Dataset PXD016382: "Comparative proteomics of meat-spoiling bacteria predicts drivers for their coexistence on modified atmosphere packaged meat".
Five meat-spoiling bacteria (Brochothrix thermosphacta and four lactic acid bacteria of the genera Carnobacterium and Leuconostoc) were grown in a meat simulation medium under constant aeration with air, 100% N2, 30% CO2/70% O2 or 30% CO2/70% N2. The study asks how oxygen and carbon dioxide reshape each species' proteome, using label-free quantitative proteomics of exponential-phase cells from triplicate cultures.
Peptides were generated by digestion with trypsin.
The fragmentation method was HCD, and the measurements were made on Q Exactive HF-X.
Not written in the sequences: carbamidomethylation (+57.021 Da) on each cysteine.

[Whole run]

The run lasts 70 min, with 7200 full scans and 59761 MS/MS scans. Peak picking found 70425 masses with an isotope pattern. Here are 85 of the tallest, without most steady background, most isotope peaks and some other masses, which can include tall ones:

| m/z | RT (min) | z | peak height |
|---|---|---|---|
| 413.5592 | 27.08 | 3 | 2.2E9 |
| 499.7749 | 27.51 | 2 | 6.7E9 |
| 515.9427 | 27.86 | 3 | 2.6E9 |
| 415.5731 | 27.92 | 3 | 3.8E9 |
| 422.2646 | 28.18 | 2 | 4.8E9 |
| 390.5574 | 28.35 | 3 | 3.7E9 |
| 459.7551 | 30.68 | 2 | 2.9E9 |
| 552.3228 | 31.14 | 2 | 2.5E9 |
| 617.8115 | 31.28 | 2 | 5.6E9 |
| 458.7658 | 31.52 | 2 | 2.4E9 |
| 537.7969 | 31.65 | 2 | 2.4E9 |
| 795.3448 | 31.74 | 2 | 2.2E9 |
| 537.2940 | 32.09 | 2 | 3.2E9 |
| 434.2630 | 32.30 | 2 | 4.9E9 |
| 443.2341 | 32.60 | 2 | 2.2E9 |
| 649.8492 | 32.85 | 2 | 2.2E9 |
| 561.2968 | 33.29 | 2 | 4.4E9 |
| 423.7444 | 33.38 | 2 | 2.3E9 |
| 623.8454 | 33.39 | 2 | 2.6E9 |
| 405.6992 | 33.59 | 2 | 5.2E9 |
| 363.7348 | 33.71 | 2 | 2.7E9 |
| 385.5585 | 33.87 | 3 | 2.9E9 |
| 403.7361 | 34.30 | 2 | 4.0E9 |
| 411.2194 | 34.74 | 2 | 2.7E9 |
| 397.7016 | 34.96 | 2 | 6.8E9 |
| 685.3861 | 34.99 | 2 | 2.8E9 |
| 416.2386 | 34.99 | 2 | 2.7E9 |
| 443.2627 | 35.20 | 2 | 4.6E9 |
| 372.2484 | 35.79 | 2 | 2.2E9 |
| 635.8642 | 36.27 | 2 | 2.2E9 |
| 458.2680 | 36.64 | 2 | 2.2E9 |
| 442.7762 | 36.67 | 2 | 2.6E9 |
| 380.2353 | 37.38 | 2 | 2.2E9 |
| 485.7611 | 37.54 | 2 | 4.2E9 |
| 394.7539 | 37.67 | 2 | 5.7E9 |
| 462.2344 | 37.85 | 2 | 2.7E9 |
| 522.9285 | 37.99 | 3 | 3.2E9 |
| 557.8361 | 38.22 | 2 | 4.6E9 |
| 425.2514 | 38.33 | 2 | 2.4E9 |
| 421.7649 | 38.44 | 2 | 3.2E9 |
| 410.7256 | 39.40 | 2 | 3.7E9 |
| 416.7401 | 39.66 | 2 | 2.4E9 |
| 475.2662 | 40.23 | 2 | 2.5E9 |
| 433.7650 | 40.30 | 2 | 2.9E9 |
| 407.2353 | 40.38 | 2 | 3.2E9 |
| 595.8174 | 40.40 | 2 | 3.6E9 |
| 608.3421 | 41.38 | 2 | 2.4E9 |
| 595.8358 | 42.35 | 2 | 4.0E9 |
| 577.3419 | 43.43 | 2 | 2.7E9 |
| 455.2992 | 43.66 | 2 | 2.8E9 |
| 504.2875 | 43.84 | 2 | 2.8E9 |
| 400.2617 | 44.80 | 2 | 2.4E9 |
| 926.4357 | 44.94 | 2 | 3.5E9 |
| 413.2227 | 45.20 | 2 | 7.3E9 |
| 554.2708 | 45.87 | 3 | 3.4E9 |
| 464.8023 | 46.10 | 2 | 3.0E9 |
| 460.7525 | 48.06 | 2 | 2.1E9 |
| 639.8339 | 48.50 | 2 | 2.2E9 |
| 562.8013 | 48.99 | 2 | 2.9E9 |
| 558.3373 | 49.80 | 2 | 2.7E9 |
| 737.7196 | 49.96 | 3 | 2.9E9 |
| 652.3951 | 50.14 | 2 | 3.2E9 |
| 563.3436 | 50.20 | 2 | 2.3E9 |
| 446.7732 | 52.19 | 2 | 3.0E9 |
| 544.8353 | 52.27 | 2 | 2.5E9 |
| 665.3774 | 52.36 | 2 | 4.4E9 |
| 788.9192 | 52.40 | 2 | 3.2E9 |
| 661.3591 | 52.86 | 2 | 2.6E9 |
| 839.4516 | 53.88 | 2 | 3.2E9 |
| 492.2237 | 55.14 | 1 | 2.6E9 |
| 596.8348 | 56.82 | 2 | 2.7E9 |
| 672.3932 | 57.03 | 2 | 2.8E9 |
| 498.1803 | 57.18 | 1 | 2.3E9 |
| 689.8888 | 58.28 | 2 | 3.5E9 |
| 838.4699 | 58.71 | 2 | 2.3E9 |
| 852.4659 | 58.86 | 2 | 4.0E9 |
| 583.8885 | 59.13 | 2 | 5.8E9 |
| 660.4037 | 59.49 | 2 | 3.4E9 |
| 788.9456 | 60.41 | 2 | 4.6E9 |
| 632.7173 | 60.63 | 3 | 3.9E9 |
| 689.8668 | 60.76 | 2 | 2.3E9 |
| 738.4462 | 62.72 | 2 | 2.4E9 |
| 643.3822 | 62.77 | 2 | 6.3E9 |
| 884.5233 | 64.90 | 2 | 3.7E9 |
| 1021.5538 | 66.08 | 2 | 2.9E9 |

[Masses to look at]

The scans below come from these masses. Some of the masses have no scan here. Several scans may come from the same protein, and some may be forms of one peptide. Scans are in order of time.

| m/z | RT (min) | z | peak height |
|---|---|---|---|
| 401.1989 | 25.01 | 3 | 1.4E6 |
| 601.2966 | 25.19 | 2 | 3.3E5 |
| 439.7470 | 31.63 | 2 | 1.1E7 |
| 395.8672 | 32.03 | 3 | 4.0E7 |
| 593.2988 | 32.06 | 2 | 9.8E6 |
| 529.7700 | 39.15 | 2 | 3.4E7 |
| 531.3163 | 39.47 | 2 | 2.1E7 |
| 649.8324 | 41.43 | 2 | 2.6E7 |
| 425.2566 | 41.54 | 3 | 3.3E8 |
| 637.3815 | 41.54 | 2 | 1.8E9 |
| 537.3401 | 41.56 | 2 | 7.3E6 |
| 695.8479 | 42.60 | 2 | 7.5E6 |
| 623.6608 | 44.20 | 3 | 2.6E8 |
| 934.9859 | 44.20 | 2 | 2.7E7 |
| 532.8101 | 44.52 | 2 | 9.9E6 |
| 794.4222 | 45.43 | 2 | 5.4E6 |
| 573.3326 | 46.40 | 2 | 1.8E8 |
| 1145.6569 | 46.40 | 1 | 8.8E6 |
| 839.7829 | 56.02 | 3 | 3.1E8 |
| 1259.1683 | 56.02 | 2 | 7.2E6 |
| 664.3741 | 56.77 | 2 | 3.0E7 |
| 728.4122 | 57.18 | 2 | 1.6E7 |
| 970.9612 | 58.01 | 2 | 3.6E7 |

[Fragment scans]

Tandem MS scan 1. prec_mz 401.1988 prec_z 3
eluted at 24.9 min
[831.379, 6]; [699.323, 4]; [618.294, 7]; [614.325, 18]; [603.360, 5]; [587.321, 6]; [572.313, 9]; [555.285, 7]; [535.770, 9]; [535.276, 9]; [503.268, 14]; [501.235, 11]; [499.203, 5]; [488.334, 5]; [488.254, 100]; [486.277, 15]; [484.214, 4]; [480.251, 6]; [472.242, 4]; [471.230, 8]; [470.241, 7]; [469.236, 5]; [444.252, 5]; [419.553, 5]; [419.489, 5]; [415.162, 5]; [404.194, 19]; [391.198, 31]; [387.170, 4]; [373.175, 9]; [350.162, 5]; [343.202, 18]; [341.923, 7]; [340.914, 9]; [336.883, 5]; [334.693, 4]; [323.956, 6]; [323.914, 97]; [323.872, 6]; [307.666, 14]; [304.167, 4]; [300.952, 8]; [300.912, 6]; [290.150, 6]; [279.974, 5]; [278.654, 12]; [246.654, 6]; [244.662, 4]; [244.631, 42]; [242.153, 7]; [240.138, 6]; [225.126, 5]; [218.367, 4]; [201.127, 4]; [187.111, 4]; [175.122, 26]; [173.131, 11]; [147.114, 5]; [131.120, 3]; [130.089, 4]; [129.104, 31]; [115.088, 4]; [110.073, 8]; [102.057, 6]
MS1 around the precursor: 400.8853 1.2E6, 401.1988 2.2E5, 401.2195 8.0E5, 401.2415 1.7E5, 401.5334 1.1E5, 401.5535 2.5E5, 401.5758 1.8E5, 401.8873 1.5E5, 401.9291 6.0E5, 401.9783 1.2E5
Annotated peaks: 175.122 = y1; 290.150 = y2; 404.194 = y3; 503.268 = y4; 618.294 = y5; 501.235 = y8 2+; 201.127 = b2; 699.323 = b6; 350.162 = b6 2+; 387.170 = y3-NH3; 469.236 = y8-CH4SO 2+; 173.131 = a2; 110.073 = immonium H
What it could be:
1) TVHM[Oxidation]VDVNDR 90%

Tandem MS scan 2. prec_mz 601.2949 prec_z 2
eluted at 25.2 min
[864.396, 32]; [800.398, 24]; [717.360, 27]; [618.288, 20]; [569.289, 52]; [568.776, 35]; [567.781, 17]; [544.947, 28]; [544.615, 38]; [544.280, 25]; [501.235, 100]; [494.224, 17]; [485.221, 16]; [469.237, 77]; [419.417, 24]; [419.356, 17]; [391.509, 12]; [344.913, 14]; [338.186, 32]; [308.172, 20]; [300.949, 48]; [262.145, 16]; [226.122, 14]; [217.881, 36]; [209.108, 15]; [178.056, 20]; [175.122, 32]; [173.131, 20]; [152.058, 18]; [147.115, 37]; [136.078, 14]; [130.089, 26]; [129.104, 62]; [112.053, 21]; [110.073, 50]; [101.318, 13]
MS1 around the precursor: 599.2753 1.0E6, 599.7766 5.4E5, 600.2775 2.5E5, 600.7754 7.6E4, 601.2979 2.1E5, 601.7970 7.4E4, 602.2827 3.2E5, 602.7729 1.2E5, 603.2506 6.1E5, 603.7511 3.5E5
Same neutral mass as scan 1, in a different charge state and at about the same time. Shared peaks include scan 1's y1, y5 and y8 2+.
Annotated peaks: 175.122 = y1; 618.288 = y5; 717.360 = y6; 864.396 = y7; 501.235 = y8 2+; 338.186 = b3; 485.221 = b4; 800.398 = y7-CH4SO; 173.131 = a2; 569.289 = parent-CH4SO 2+; 110.073 = immonium H
What it could be:
1) TVHM[Oxidation]VDVNDR 99%

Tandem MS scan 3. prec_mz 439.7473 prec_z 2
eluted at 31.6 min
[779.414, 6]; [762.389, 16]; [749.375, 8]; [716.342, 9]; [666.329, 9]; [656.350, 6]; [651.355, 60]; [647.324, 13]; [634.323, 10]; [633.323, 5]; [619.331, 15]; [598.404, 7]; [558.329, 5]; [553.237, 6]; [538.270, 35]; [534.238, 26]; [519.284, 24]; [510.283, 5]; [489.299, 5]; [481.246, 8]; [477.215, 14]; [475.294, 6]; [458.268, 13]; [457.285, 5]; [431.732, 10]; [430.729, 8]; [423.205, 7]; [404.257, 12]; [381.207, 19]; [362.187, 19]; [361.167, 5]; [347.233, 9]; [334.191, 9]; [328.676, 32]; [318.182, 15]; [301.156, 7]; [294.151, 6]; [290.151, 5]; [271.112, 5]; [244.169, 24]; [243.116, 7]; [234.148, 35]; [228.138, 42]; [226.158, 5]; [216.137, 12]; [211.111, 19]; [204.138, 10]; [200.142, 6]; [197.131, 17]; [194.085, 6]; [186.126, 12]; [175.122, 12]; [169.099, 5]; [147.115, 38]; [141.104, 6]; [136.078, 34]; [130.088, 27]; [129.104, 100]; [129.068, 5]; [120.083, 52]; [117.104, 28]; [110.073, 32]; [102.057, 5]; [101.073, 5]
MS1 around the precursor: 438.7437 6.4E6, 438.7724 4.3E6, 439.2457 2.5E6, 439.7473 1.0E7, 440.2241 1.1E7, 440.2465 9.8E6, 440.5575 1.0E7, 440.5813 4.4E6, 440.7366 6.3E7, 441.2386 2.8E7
Annotated peaks: 147.115 = y1; 204.138 = y2; 318.182 = y3; 481.246 = y4; 538.270 = y5; 651.355 = y6; 779.414 = y7; 228.138 = b2; 129.104 = y1-H2O; 130.088 = y1-NH3; 186.126 = y2-H2O; 301.156 = y3-NH3; 634.323 = y6-NH3; 762.389 = y7-NH3; 211.111 = b2-NH3; 200.142 = a2; 101.073 = immonium Q; 136.078 = immonium Y
What it could be:
1) VQLGYNGK 99%

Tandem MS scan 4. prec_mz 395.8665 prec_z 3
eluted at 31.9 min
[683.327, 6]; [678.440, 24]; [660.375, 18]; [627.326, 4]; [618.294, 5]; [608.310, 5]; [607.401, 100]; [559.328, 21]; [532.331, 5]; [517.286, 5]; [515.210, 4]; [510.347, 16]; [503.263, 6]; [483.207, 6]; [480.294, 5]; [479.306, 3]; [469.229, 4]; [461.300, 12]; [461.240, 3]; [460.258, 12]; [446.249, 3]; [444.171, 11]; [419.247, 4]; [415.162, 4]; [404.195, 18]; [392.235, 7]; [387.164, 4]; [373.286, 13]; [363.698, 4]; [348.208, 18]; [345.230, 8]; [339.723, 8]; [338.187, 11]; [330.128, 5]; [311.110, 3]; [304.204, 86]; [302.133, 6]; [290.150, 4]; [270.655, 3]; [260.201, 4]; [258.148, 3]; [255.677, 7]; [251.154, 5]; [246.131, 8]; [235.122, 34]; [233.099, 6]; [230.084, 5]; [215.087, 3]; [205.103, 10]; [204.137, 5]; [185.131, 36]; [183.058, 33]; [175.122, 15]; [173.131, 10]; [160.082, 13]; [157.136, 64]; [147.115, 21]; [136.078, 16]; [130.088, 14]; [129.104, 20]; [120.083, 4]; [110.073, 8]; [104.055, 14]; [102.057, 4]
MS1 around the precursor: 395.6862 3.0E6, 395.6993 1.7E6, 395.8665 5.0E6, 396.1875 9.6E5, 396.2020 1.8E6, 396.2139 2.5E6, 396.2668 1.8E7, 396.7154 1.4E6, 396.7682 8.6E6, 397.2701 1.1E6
Against scan 1, this peptide measures about 16.00 Da lighter. Recurring here: scan 1's y1, y2, y3, y4 and y5. Shifted by that mass: scan 1's b6 to 683.327.
Annotated peaks: 175.122 = y1; 290.150 = y2; 404.195 = y3; 503.263 = y4; 618.294 = y5; 338.187 = b3; 469.229 = b4; 683.327 = b6; 387.164 = y3-NH3; 173.131 = a2; 104.055 = immonium M; 110.073 = immonium H
What it could be:
1) TVHMVDVNDR 90%
Likely interfering peptide: IAPHILK, charge 2, m/z 396.27; its peaks: 147.115 = y1; 185.131 = b2; 260.201 = y2; 373.286 = y3; 419.247 = b4; 510.347 = y4; 532.331 = b5; 607.401 = y5; 678.440 = y6

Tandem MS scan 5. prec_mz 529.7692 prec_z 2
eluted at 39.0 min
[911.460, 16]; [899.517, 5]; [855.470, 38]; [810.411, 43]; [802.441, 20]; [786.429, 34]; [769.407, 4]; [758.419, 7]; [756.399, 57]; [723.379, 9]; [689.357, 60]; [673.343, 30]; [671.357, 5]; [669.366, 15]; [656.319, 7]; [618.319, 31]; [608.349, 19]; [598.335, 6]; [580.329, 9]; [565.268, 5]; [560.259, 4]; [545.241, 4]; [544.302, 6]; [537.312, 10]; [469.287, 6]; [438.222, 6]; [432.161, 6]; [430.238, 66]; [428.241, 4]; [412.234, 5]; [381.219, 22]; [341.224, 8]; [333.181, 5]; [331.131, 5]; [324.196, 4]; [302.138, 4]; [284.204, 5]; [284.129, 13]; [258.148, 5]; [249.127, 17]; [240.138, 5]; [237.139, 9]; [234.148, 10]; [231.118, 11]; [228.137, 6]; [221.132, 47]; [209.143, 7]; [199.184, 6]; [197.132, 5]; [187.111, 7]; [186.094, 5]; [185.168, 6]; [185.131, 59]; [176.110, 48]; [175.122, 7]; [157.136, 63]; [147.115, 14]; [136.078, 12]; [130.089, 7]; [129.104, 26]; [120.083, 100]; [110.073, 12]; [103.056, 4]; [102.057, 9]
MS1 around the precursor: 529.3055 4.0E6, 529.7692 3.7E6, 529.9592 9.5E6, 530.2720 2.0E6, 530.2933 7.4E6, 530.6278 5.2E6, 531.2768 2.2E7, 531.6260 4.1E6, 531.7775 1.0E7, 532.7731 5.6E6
Annotated peaks: 147.115 = y1; 234.148 = y2; 381.219 = y3; 537.312 = y5; 608.349 = y6; 723.379 = y7; 810.411 = y8; 911.460 = y9; 249.127 = b2; 129.104 = y1-H2O; 130.089 = y1-NH3; 231.118 = b2-H2O; 221.132 = a2; 228.137 = AGV internal; 331.131 = SDAG internal; 120.083 = immonium F
What it could be:
1) FTSDAGVFSK 99%
Likely interfering peptide: LKGNMEIIASTPGEK, charge 3, m/z 529.96; its peaks: 333.181 = y3; 430.238 = y4; 544.302 = b5; 618.319 = y6; 673.343 = b6; 689.357 = y7; 786.429 = b7; 802.441 = y8; 899.517 = b8

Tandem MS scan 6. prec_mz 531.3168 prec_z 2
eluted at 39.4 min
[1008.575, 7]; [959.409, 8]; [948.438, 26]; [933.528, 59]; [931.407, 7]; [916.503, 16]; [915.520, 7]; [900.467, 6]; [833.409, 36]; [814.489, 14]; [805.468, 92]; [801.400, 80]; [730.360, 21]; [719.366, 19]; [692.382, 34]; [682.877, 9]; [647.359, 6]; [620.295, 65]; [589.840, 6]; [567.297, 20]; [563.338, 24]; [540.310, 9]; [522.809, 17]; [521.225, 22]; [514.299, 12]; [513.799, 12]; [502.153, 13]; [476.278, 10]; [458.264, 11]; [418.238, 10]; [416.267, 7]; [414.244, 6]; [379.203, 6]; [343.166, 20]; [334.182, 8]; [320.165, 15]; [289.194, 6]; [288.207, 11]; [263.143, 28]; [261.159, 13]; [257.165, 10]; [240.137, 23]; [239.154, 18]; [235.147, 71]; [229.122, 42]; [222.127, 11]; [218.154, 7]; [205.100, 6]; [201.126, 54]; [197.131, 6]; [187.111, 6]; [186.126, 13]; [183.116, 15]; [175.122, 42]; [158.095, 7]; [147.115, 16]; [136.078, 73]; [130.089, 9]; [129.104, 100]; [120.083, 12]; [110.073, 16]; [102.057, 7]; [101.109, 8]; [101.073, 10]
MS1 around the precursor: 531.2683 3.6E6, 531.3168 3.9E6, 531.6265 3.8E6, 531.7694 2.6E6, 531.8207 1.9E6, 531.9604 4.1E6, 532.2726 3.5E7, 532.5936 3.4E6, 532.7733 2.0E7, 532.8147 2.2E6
Annotated peaks: 175.122 = y1; 288.207 = y2; 416.267 = y3; 563.338 = y4; 692.382 = y5; 805.468 = y6; 933.528 = y7; 257.165 = b2; 158.095 = y1-NH3; 915.520 = y7-H2O; 916.503 = y7-NH3; 458.264 = y7-H2O 2+; 239.154 = b2-H2O; 240.137 = b2-NH3; 379.203 = b6-NH3 2+; 101.109 = a1; 101.073 = immonium Q; 102.057 = immonium E; 120.083 = immonium F
What it could be:
1) KQLEFQLR 99%

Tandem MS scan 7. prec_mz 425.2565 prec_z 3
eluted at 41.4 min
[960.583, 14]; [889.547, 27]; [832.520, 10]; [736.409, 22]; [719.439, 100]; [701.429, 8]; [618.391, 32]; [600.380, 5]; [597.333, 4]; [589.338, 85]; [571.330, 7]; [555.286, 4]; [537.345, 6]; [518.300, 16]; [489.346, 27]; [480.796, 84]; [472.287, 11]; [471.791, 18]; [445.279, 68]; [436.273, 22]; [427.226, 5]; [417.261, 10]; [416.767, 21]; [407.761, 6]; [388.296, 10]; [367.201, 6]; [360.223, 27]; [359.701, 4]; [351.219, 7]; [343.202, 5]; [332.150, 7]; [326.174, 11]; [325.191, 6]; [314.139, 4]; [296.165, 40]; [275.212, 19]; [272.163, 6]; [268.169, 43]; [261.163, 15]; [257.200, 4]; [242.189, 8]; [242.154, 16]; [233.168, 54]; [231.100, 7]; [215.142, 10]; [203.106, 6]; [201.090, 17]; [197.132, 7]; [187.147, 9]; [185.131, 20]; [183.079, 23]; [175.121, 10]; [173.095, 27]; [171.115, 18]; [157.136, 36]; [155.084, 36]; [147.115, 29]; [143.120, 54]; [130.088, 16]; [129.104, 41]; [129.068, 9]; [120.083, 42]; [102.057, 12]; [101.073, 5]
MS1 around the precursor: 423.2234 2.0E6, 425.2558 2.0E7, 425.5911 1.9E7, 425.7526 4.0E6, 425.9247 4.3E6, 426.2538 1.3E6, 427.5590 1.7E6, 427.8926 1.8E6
Annotated peaks: 147.115 = y1; 275.212 = y2; 388.296 = y3; 489.346 = y4; 618.391 = y5; 719.439 = y6; 360.223 = y6 2+; 832.520 = y7; 416.767 = y7 2+; 889.547 = y8; 445.279 = y8 2+; 960.583 = y9; 480.796 = y9 2+; 201.090 = b2; 129.104 = y1-H2O; 130.088 = y1-NH3; 257.200 = y2-H2O; 600.380 = y5-H2O; 701.429 = y6-H2O; 351.219 = y6-H2O 2+; 407.761 = y7-H2O 2+; 436.273 = y8-H2O 2+; 471.791 = y9-H2O 2+; 472.287 = y9-NH3 2+; 183.079 = b2-H2O; 296.165 = b3-H2O; 367.201 = b4-H2O; 102.057 = a1; 173.095 = a2; 101.073 = AG-CO internal; 129.068 = AG internal; 143.120 = GL-CO internal; 157.136 = AI-CO internal; 171.115 = GL internal; 185.131 = AI internal; 187.147 = LT-CO internal; 197.132 = LT-H2O internal; 203.106 = TE-CO internal; 215.142 = LT internal; 231.100 = TE internal; 242.154 = IAG internal; 242.189 = LK internal; 272.163 = GLT internal; 314.139 = TET-H2O internal; 332.150 = TET internal; 343.202 = AGLT internal
What it could be:
1) EAIAGLTETLKK 99%

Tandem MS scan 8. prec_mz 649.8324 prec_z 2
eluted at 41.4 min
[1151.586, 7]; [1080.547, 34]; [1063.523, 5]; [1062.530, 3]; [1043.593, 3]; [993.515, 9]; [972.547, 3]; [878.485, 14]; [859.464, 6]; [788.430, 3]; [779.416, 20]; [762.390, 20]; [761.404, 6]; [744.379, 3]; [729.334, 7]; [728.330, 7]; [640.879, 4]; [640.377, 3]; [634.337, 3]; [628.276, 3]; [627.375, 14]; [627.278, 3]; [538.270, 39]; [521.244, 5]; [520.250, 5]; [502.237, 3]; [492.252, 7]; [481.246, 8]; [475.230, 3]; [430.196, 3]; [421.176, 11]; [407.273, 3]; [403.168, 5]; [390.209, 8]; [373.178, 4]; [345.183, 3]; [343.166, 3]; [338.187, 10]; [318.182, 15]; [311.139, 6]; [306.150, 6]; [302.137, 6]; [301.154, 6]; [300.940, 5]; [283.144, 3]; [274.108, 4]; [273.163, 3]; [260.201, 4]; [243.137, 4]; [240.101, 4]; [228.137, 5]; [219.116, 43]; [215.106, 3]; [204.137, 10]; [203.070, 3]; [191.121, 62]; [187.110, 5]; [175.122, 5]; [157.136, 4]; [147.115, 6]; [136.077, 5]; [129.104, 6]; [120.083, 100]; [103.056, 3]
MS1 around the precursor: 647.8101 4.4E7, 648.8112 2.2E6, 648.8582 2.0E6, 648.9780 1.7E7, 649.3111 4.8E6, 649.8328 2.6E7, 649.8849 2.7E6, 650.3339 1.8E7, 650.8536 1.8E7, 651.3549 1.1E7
Against scan 3, the neutral mass is about 420.17 Da heavier. Shared peaks include that scan's y1, y2, y3, y4, y5 and y7.
Annotated peaks: 147.115 = y1; 204.137 = y2; 318.182 = y3; 481.246 = y4; 538.270 = y5; 779.416 = y7; 390.209 = y7 2+; 878.485 = y8; 993.515 = y9; 1080.547 = y10; 1151.586 = y11; 219.116 = b2; 306.150 = b3; 421.176 = b4; 520.250 = b5; 129.104 = y1-H2O; 187.110 = y2-NH3; 301.154 = y3-NH3; 521.244 = y5-NH3; 762.390 = y7-NH3; 1062.530 = y10-H2O; 1063.523 = y10-NH3; 403.168 = b4-H2O; 502.237 = b5-H2O; 191.121 = a2; 492.252 = a5; 203.070 = SD internal; 215.106 = DV internal; 228.137 = VQ internal; 274.108 = ASD internal; 302.137 = SDV internal; 343.166 = DVQ internal; 373.178 = ASDV internal; 430.196 = SDVQ internal; 120.083 = immonium F; 136.077 = immonium Y
What it could be:
1) FASDVQLGYNGK 99%

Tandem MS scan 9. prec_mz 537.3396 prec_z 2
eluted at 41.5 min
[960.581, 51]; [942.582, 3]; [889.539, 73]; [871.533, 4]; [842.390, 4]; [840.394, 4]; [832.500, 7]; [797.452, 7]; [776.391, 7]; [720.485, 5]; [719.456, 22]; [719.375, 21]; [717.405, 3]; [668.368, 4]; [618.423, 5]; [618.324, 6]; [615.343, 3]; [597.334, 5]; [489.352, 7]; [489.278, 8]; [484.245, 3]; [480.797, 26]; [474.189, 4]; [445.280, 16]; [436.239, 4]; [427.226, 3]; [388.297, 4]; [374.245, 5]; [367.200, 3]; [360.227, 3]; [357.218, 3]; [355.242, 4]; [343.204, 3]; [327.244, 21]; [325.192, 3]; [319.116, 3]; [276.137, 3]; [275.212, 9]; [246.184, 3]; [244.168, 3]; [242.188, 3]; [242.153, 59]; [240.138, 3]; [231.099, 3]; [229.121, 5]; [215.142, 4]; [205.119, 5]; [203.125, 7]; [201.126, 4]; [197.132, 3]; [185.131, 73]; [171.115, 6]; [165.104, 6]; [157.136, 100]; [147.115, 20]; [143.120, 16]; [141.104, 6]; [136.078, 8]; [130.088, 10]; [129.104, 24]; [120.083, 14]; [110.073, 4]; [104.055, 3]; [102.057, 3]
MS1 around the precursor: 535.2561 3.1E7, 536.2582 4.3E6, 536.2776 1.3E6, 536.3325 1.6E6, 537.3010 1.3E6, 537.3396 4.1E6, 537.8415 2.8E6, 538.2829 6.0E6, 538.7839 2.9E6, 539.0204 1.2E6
Against scan 7, the neutral mass is about 200.08 Da lighter. The two peak together, so the shorter may have broken off the longer in the ion source. Shared peaks include scan 7's y1, y2, y3, y6 2+, y8 2+, y9 and y9 2+.
Annotated peaks: 147.115 = y1; 275.212 = y2; 388.297 = y3; 360.227 = y6 2+; 445.280 = y8 2+; 960.581 = y9; 480.797 = y9 2+; 185.131 = b2; 242.153 = b3; 355.242 = b4; 129.104 = y1-H2O; 130.088 = y1-NH3; 871.533 = y8-H2O; 942.582 = y9-H2O; 668.368 = b7-H2O; 157.136 = a2; 327.244 = a4; 143.120 = GL-CO internal; 171.115 = GL internal; 197.132 = LT-H2O internal; 215.142 = LT internal; 231.099 = TE internal; 242.188 = LK internal; 343.204 = AGLT internal; 102.057 = immonium E
What it could be:
1) IAGLTETLKK 99%

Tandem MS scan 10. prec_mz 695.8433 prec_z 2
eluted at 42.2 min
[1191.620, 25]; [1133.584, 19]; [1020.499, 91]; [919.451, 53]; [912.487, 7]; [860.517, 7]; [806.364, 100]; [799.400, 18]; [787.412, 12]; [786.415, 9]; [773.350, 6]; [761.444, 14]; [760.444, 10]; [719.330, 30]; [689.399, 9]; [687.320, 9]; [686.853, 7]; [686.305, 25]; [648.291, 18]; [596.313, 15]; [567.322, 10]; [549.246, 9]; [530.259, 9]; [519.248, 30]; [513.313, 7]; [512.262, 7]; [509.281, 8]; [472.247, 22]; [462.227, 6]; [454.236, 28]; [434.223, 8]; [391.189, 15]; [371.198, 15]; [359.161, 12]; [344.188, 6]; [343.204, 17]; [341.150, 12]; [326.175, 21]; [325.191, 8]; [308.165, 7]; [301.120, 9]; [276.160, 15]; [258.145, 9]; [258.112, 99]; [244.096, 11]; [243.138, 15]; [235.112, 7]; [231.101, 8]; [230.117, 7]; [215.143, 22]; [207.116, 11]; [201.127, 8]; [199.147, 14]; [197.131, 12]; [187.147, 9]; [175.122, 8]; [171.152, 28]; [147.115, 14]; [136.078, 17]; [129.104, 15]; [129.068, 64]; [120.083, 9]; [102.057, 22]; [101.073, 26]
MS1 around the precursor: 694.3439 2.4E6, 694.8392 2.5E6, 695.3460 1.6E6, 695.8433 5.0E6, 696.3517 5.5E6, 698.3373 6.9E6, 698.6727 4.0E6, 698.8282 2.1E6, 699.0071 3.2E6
Annotated peaks: 147.115 = y1; 276.160 = y2; 391.189 = y3; 462.227 = y4; 519.248 = y5; 648.291 = y6; 719.330 = y7; 806.364 = y8; 919.451 = y9; 1020.499 = y10; 1133.584 = y11; 129.068 = b2; 258.112 = b3; 371.198 = b4; 472.247 = b5; 129.104 = y1-H2O; 258.145 = y2-H2O; 454.236 = b5-H2O; 567.322 = b6-H2O; 101.073 = a2; 230.117 = a3; 343.204 = a4; 187.147 = IT-CO internal; 197.131 = IT-H2O internal; 201.127 = IS internal; 215.143 = IT internal; 243.138 = EI internal; 244.096 = GAD internal; 326.175 = EIT-H2O internal; 344.188 = EIT internal; 102.057 = immonium E
What it could be:
1) GAEITISAEGADEK 90%

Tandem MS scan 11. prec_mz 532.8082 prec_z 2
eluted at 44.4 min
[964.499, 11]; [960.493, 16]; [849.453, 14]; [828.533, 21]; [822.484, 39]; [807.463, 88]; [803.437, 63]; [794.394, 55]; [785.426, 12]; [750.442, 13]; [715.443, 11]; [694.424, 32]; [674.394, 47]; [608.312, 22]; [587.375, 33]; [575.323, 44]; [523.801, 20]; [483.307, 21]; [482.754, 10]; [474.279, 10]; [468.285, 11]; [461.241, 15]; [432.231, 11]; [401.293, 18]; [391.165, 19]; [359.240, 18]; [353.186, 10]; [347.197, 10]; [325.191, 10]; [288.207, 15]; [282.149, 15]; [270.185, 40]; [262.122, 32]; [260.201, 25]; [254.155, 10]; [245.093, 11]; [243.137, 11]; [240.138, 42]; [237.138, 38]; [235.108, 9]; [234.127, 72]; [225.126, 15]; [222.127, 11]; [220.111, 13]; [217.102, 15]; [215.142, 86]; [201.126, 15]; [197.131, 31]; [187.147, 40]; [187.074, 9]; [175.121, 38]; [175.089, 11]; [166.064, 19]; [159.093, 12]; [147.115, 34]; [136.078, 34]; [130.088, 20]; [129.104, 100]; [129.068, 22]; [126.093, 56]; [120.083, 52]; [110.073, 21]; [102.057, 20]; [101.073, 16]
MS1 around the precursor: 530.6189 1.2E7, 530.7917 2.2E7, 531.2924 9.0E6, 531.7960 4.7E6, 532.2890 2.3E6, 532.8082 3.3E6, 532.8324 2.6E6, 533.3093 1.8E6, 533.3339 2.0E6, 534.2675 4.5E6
Annotated peaks: 175.121 = y1; 288.207 = y2; 401.293 = y3; 587.375 = y4; 750.442 = y5; 807.463 = y6; 468.285 = y7 2+; 240.138 = b2-H2O; 102.057 = a1; 523.801 = parent-H2O 2+; 136.078 = immonium Y; 159.093 = immonium W
What it could be:
1) EKGYWILR 99%

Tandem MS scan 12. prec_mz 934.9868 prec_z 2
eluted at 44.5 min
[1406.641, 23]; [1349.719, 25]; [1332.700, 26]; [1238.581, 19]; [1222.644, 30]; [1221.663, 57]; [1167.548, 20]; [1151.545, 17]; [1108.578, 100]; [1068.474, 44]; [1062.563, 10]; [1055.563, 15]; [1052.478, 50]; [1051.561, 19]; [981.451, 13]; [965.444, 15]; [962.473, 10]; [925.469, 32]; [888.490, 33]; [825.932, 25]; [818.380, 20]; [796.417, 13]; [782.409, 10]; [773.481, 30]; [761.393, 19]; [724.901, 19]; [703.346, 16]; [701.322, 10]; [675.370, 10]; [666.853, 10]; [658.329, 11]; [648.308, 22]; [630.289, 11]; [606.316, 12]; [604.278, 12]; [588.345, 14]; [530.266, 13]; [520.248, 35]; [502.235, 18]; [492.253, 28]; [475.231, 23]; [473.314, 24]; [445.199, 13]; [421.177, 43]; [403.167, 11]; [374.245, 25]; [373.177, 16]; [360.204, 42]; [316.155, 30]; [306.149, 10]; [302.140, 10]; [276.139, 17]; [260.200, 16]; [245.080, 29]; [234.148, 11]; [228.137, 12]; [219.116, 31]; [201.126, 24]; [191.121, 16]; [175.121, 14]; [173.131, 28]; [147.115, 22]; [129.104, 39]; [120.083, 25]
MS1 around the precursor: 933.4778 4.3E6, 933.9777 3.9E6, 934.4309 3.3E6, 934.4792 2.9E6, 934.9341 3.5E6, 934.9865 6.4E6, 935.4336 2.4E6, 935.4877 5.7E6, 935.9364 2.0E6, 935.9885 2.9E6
Against scan 8, the neutral mass is about 570.31 Da heavier. Recurring here: scan 8's b2, b3, b4, b5 and y1. Moved by the same mass, divided by the ion's charge: that scan's y3 to 888.490 (y8 here), y4 to 1051.561 (y9 here), y5 to 1108.578 (y10 here), y7 to 1349.719 (y12 here), y7 2+ to 675.370 (y12 2+ here).
Annotated peaks: 147.115 = y1; 260.200 = y2; 374.245 = y3; 473.314 = y4; 588.345 = y5; 888.490 = y8; 1051.561 = y9; 1108.578 = y10; 1221.663 = y11; 1349.719 = y12; 675.370 = y12 2+; 724.901 = y13 2+; 782.409 = y14 2+; 825.932 = y15 2+; 219.116 = b2; 306.149 = b3; 421.177 = b4; 520.248 = b5; 648.308 = b6; 761.393 = b7; 129.104 = y1-H2O; 1332.700 = y12-NH3; 666.853 = y12-NH3 2+; 403.167 = b4-H2O; 502.235 = b5-H2O; 191.121 = a2; 492.253 = a5; 228.137 = VQ internal; 302.140 = SDV internal; 373.177 = ASDV internal; 120.083 = immonium F
What it could be:
1) FASDVQLGYN[Deamidated]GKDVNLK 95%

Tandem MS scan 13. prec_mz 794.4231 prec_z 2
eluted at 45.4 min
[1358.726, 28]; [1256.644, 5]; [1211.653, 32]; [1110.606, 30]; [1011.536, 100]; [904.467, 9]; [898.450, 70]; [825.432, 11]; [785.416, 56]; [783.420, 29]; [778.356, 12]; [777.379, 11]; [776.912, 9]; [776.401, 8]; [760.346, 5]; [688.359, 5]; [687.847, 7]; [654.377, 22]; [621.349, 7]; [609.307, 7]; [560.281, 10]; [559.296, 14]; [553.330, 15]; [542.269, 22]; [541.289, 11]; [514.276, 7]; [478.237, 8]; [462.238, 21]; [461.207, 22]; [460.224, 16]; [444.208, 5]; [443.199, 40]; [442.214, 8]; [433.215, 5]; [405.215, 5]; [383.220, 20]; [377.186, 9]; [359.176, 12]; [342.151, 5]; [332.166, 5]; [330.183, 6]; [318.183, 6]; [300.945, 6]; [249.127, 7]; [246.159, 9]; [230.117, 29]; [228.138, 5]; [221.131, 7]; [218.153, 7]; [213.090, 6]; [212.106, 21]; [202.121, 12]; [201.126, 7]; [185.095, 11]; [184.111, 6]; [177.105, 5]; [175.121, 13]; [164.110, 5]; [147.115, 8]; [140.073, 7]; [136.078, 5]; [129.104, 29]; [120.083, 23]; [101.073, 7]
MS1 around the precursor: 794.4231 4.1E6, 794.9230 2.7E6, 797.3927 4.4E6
Annotated peaks: 175.121 = y1; 246.159 = y2; 383.220 = y3; 553.330 = y5; 654.377 = y6; 783.420 = y7; 898.450 = y8; 1011.536 = y9; 1110.606 = y10; 1211.653 = y11; 1358.726 = y12; 230.117 = b2; 377.186 = b3; 478.237 = b4; 212.106 = b2-H2O; 213.090 = b2-NH3; 359.176 = b3-H2O; 460.224 = b4-H2O; 461.207 = b4-NH3; 559.296 = b5-H2O; 560.281 = b5-NH3; 101.073 = a1; 202.121 = a2; 785.416 = parent-H2O 2+; 201.126 = TV internal; 221.131 = TF-CO internal; 249.127 = TF internal; 120.083 = immonium F
What it could be:
1) QTFTVIDETGIHAR 99%

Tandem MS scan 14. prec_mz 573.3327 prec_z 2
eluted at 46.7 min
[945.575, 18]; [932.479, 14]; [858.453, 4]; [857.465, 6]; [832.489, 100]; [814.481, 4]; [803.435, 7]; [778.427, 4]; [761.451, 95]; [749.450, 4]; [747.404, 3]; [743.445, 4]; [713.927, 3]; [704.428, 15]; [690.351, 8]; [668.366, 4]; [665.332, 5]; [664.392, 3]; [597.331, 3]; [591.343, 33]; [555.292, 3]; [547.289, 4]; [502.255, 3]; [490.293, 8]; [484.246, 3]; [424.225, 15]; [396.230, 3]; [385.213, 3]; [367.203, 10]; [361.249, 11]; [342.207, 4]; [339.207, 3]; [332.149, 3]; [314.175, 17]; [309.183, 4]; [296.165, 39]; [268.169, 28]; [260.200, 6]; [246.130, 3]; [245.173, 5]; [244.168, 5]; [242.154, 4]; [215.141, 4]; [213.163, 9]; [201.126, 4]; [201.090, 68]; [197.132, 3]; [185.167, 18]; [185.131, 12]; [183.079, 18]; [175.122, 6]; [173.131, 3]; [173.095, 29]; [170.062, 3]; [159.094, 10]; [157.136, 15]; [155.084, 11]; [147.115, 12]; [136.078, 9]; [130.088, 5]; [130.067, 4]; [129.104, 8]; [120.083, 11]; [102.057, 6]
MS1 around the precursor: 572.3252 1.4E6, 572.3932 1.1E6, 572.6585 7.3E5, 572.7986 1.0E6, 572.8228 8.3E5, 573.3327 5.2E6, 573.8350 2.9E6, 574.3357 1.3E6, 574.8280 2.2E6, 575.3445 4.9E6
Against scan 7, this peptide measures about 128.10 Da lighter. Recurring here: that scan's b2 and y1. Moved by the same mass: scan 7's y3 to 260.200 (y2 here), y4 to 361.249 (y3 here), y5 to 490.293 (y4 here), y6 to 591.343 (y5 here), y7 to 704.428 (y6 here).
Annotated peaks: 147.115 = y1; 260.200 = y2; 361.249 = y3; 490.293 = y4; 591.343 = y5; 704.428 = y6; 761.451 = y7; 832.489 = y8; 945.575 = y9; 201.090 = b2; 314.175 = b3; 385.213 = b4; 129.104 = y1-H2O; 130.088 = y1-NH3; 743.445 = y7-H2O; 814.481 = y8-H2O; 183.079 = b2-H2O; 296.165 = b3-H2O; 367.203 = b4-H2O; 424.225 = b5-H2O; 102.057 = a1; 173.095 = a2; 157.136 = AI-CO internal; 185.131 = AI internal; 197.132 = LT-H2O internal; 215.141 = LT internal; 242.154 = IAG internal; 332.149 = TET internal
What it could be:
1) EAIAGLTETLK 99%
Likely interfering peptide: VIELSIDEAR, charge 2, m/z 572.82; its peaks: 175.122 = y1; 213.163 = b2; 342.207 = b3; 690.351 = y6; 803.435 = y7; 932.479 = y8

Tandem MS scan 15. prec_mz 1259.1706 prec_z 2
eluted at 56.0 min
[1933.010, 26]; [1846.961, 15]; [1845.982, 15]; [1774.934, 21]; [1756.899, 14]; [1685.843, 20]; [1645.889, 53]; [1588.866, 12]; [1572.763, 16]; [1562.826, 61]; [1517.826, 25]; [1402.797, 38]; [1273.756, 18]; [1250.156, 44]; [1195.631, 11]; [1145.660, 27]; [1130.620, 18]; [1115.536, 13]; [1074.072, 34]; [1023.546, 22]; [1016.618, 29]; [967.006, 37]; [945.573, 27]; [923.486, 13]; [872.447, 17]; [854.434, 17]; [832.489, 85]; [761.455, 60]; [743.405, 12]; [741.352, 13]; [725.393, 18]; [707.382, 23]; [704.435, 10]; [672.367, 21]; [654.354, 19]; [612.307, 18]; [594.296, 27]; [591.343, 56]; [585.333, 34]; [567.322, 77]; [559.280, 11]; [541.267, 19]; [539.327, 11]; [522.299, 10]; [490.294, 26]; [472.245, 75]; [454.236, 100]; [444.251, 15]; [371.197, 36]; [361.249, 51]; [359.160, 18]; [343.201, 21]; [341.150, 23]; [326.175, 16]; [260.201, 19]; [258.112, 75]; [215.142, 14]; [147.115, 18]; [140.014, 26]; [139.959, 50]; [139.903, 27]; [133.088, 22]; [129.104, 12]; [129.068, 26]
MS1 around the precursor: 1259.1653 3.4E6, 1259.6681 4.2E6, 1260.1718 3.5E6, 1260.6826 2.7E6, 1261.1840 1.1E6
Against scan 10, this peptide measures about 1126.65 Da heavier. The peaks in common include scan 10's b2, b3, b4, b5 and y1. Moved by the same mass: scan 10's y2 to 1402.797 (y13 here), y3 to 1517.826 (y14 here), y4 to 1588.866 (y15 here), y5 to 1645.889 (y16 here), y6 to 1774.934 (y17 here).
Annotated peaks: 147.115 = y1; 260.201 = y2; 361.249 = y3; 490.294 = y4; 591.343 = y5; 704.435 = y6; 761.455 = y7; 832.489 = y8; 945.573 = y9; 1016.618 = y10; 1145.660 = y11; 1273.756 = y12; 1402.797 = y13; 1517.826 = y14; 1588.866 = y15; 1645.889 = y16; 1774.934 = y17; 1845.982 = y18; 923.486 = y18 2+; 1933.010 = y19; 967.006 = y19 2+; 1023.546 = y20 2+; 1074.072 = y21 2+; 1130.620 = y22 2+; 129.068 = b2; 258.112 = b3; 371.197 = b4; 472.245 = b5; 585.333 = b6; 672.367 = b7; 743.405 = b8; 872.447 = b9; 1115.536 = b12; 1572.763 = b16; 1685.843 = b17; 1756.899 = b18; 129.104 = y1-H2O; 454.236 = b5-H2O; 567.322 = b6-H2O; 654.354 = b7-H2O; 725.393 = b8-H2O; 854.434 = b9-H2O; 343.201 = a4; 444.251 = a5; 1250.156 = parent-H2O 2+; 215.142 = IT internal
What it could be:
1) GAEITISAEGADEKEAIAGLTETLK 99%

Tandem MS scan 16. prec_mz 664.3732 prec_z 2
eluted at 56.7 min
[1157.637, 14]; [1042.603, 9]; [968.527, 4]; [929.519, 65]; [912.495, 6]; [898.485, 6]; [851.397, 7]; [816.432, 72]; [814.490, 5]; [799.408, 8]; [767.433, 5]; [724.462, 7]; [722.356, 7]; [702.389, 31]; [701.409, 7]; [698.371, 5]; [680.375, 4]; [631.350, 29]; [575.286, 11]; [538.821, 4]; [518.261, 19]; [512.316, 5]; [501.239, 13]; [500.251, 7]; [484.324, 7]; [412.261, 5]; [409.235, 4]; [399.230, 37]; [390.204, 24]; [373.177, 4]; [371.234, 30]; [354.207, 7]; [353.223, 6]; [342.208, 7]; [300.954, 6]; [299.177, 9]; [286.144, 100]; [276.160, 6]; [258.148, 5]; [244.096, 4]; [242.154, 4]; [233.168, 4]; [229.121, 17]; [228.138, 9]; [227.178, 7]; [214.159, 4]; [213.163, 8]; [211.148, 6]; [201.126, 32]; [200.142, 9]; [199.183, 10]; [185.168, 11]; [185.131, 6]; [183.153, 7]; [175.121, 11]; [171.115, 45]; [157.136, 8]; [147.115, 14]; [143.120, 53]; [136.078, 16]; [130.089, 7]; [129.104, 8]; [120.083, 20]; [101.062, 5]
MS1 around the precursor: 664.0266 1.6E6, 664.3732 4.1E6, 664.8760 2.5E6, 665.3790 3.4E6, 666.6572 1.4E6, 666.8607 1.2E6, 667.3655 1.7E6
Annotated peaks: 147.115 = y1; 276.160 = y2; 390.204 = y3; 518.261 = y4; 631.350 = y5; 702.389 = y6; 816.432 = y7; 929.519 = y8; 1042.603 = y9; 1157.637 = y10; 171.115 = b2; 286.144 = b3; 399.230 = b4; 512.316 = b5; 129.104 = y1-H2O; 130.089 = y1-NH3; 373.177 = y3-NH3; 500.251 = y4-H2O; 501.239 = y4-NH3; 799.408 = y7-NH3; 912.495 = y8-NH3; 680.375 = b7-NH3; 143.120 = a2; 258.148 = a3; 371.234 = a4; 157.136 = AL-CO internal; 185.131 = AL internal; 199.183 = IL-CO internal; 200.142 = LN-CO internal; 201.126 = LD-CO internal; 214.159 = LQ-CO internal; 227.178 = IL internal; 228.138 = LN internal; 229.121 = LD internal; 242.154 = LQ internal; 244.096 = NE internal; 299.177 = LNA internal; 342.208 = LDI internal; 412.261 = ILNA internal
What it could be:
1) GLDILNALQNEK 99%

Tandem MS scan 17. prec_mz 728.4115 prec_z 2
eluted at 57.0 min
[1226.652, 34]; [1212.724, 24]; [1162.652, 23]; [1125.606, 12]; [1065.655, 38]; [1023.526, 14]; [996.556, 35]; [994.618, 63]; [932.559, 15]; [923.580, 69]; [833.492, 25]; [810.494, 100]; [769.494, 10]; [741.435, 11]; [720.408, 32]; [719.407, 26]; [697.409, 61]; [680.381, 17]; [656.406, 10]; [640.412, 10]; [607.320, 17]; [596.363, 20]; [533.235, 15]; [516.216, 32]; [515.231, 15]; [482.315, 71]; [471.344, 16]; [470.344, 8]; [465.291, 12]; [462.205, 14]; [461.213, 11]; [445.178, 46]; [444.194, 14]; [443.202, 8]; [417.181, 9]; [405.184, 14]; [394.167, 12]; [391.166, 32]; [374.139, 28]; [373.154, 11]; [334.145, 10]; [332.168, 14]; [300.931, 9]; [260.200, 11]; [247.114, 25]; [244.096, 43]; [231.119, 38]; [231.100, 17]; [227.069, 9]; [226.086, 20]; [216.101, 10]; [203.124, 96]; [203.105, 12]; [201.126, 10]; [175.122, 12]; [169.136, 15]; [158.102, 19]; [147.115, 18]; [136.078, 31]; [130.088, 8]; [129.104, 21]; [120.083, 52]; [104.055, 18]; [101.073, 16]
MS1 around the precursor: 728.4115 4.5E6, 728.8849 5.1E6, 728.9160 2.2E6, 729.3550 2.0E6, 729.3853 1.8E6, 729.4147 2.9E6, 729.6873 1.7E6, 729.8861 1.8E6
Annotated peaks: 175.122 = y1; 482.315 = y4; 596.363 = y5; 697.409 = y6; 810.494 = y7; 923.580 = y8; 994.618 = y9; 1065.655 = y10; 1212.724 = y11; 244.096 = b2; 391.166 = b3; 462.205 = b4; 465.291 = y4-NH3; 680.381 = y6-NH3; 226.086 = b2-H2O; 227.069 = b2-NH3; 373.154 = b3-H2O; 374.139 = b3-NH3; 444.194 = b4-H2O; 445.178 = b4-NH3; 515.231 = b5-H2O; 516.216 = b5-NH3; 101.073 = a1; 216.101 = a2; 719.407 = parent-H2O 2+; 334.145 = DFA internal; 405.184 = DFAA internal; 120.083 = immonium F
What it could be:
1) QDFAAILTNPPIR 99%
Likely interfering peptide: MVTEYLLM[Oxidation]EAIK, charge 2, m/z 728.89; its peaks: 147.115 = y1; 231.119 = b2; 260.200 = y2; 332.168 = b3; 461.213 = b4; 607.320 = y5; 720.408 = y6; 833.492 = y7; 996.556 = y8; 1125.606 = y9; 1226.652 = y10

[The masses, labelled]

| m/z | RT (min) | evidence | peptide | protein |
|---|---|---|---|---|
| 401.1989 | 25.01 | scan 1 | TVHM[Oxidation]VDVNDR | Class I SAM-dependent methyltransferase (A0A1D2KCY1) |
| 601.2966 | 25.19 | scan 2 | TVHM[Oxidation]VDVNDR | Class I SAM-dependent methyltransferase (A0A1D2KCY1) |
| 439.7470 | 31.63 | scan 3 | VQLGYNGK | ptsH |
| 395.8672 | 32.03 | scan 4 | TVHMVDVNDR | Class I SAM-dependent methyltransferase (A0A1D2KCY1) |
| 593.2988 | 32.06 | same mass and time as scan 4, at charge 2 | TVHMVDVNDR | Class I SAM-dependent methyltransferase (A0A1D2KCY1) |
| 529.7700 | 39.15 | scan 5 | FTSDAGVFSK | Class I SAM-dependent methyltransferase (A0A1D2KCY1) |
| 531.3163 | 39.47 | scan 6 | KQLEFQLR | Class I SAM-dependent methyltransferase (A0A1D2KCY1) |
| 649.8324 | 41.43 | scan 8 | FASDVQLGYNGK | ptsH |
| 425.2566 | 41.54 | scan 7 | EAIAGLTETLKK | ptsH |
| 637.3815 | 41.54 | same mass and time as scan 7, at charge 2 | EAIAGLTETLKK | ptsH |
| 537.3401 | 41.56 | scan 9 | IAGLTETLKK | ptsH |
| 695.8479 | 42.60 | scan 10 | GAEITISAEGADEK | ptsH |
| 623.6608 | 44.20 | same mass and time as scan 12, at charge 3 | FASDVQLGYN[Deamidated]GKDVNLK | ptsH |
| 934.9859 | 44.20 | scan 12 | FASDVQLGYN[Deamidated]GKDVNLK | ptsH |
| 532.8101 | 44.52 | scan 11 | EKGYWILR | Class I SAM-dependent methyltransferase (A0A1D2KCY1) |
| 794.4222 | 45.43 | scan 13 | QTFTVIDETGIHAR | ptsH |
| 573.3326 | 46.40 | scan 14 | EAIAGLTETLK | ptsH |
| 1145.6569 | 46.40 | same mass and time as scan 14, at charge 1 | EAIAGLTETLK | ptsH |
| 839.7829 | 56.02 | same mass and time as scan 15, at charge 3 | GAEITISAEGADEKEAIAGLTETLK | ptsH |
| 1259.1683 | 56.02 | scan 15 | GAEITISAEGADEKEAIAGLTETLK | ptsH |
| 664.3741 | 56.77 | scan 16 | GLDILNALQNEK | PIN/TRAM domain-containing protein (A0A1D2JVE8) |
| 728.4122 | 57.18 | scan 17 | QDFAAILTNPPIR | Class I SAM-dependent methyltransferase (A0A1D2KCY1) |
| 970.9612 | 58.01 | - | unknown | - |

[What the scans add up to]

- Scans 1, 2, 4, 5, 6, 11 and 17: 5 peptides of Class I SAM-dependent methyltransferase (CNY62_06425, A0A1D2KCY1). These scans cover residues 17-24, 30-39, 84-93, 124-136 and 189-196 of its 200 residues.
- Scans 3, 7, 8, 9, 10, 12, 13, 14 and 15: 9 peptides of Phosphocarrier protein HPr (ptsH, A0A1D2KKG1). These scans cover residues 4-17, 29-45 and 58-83 of its 88 residues.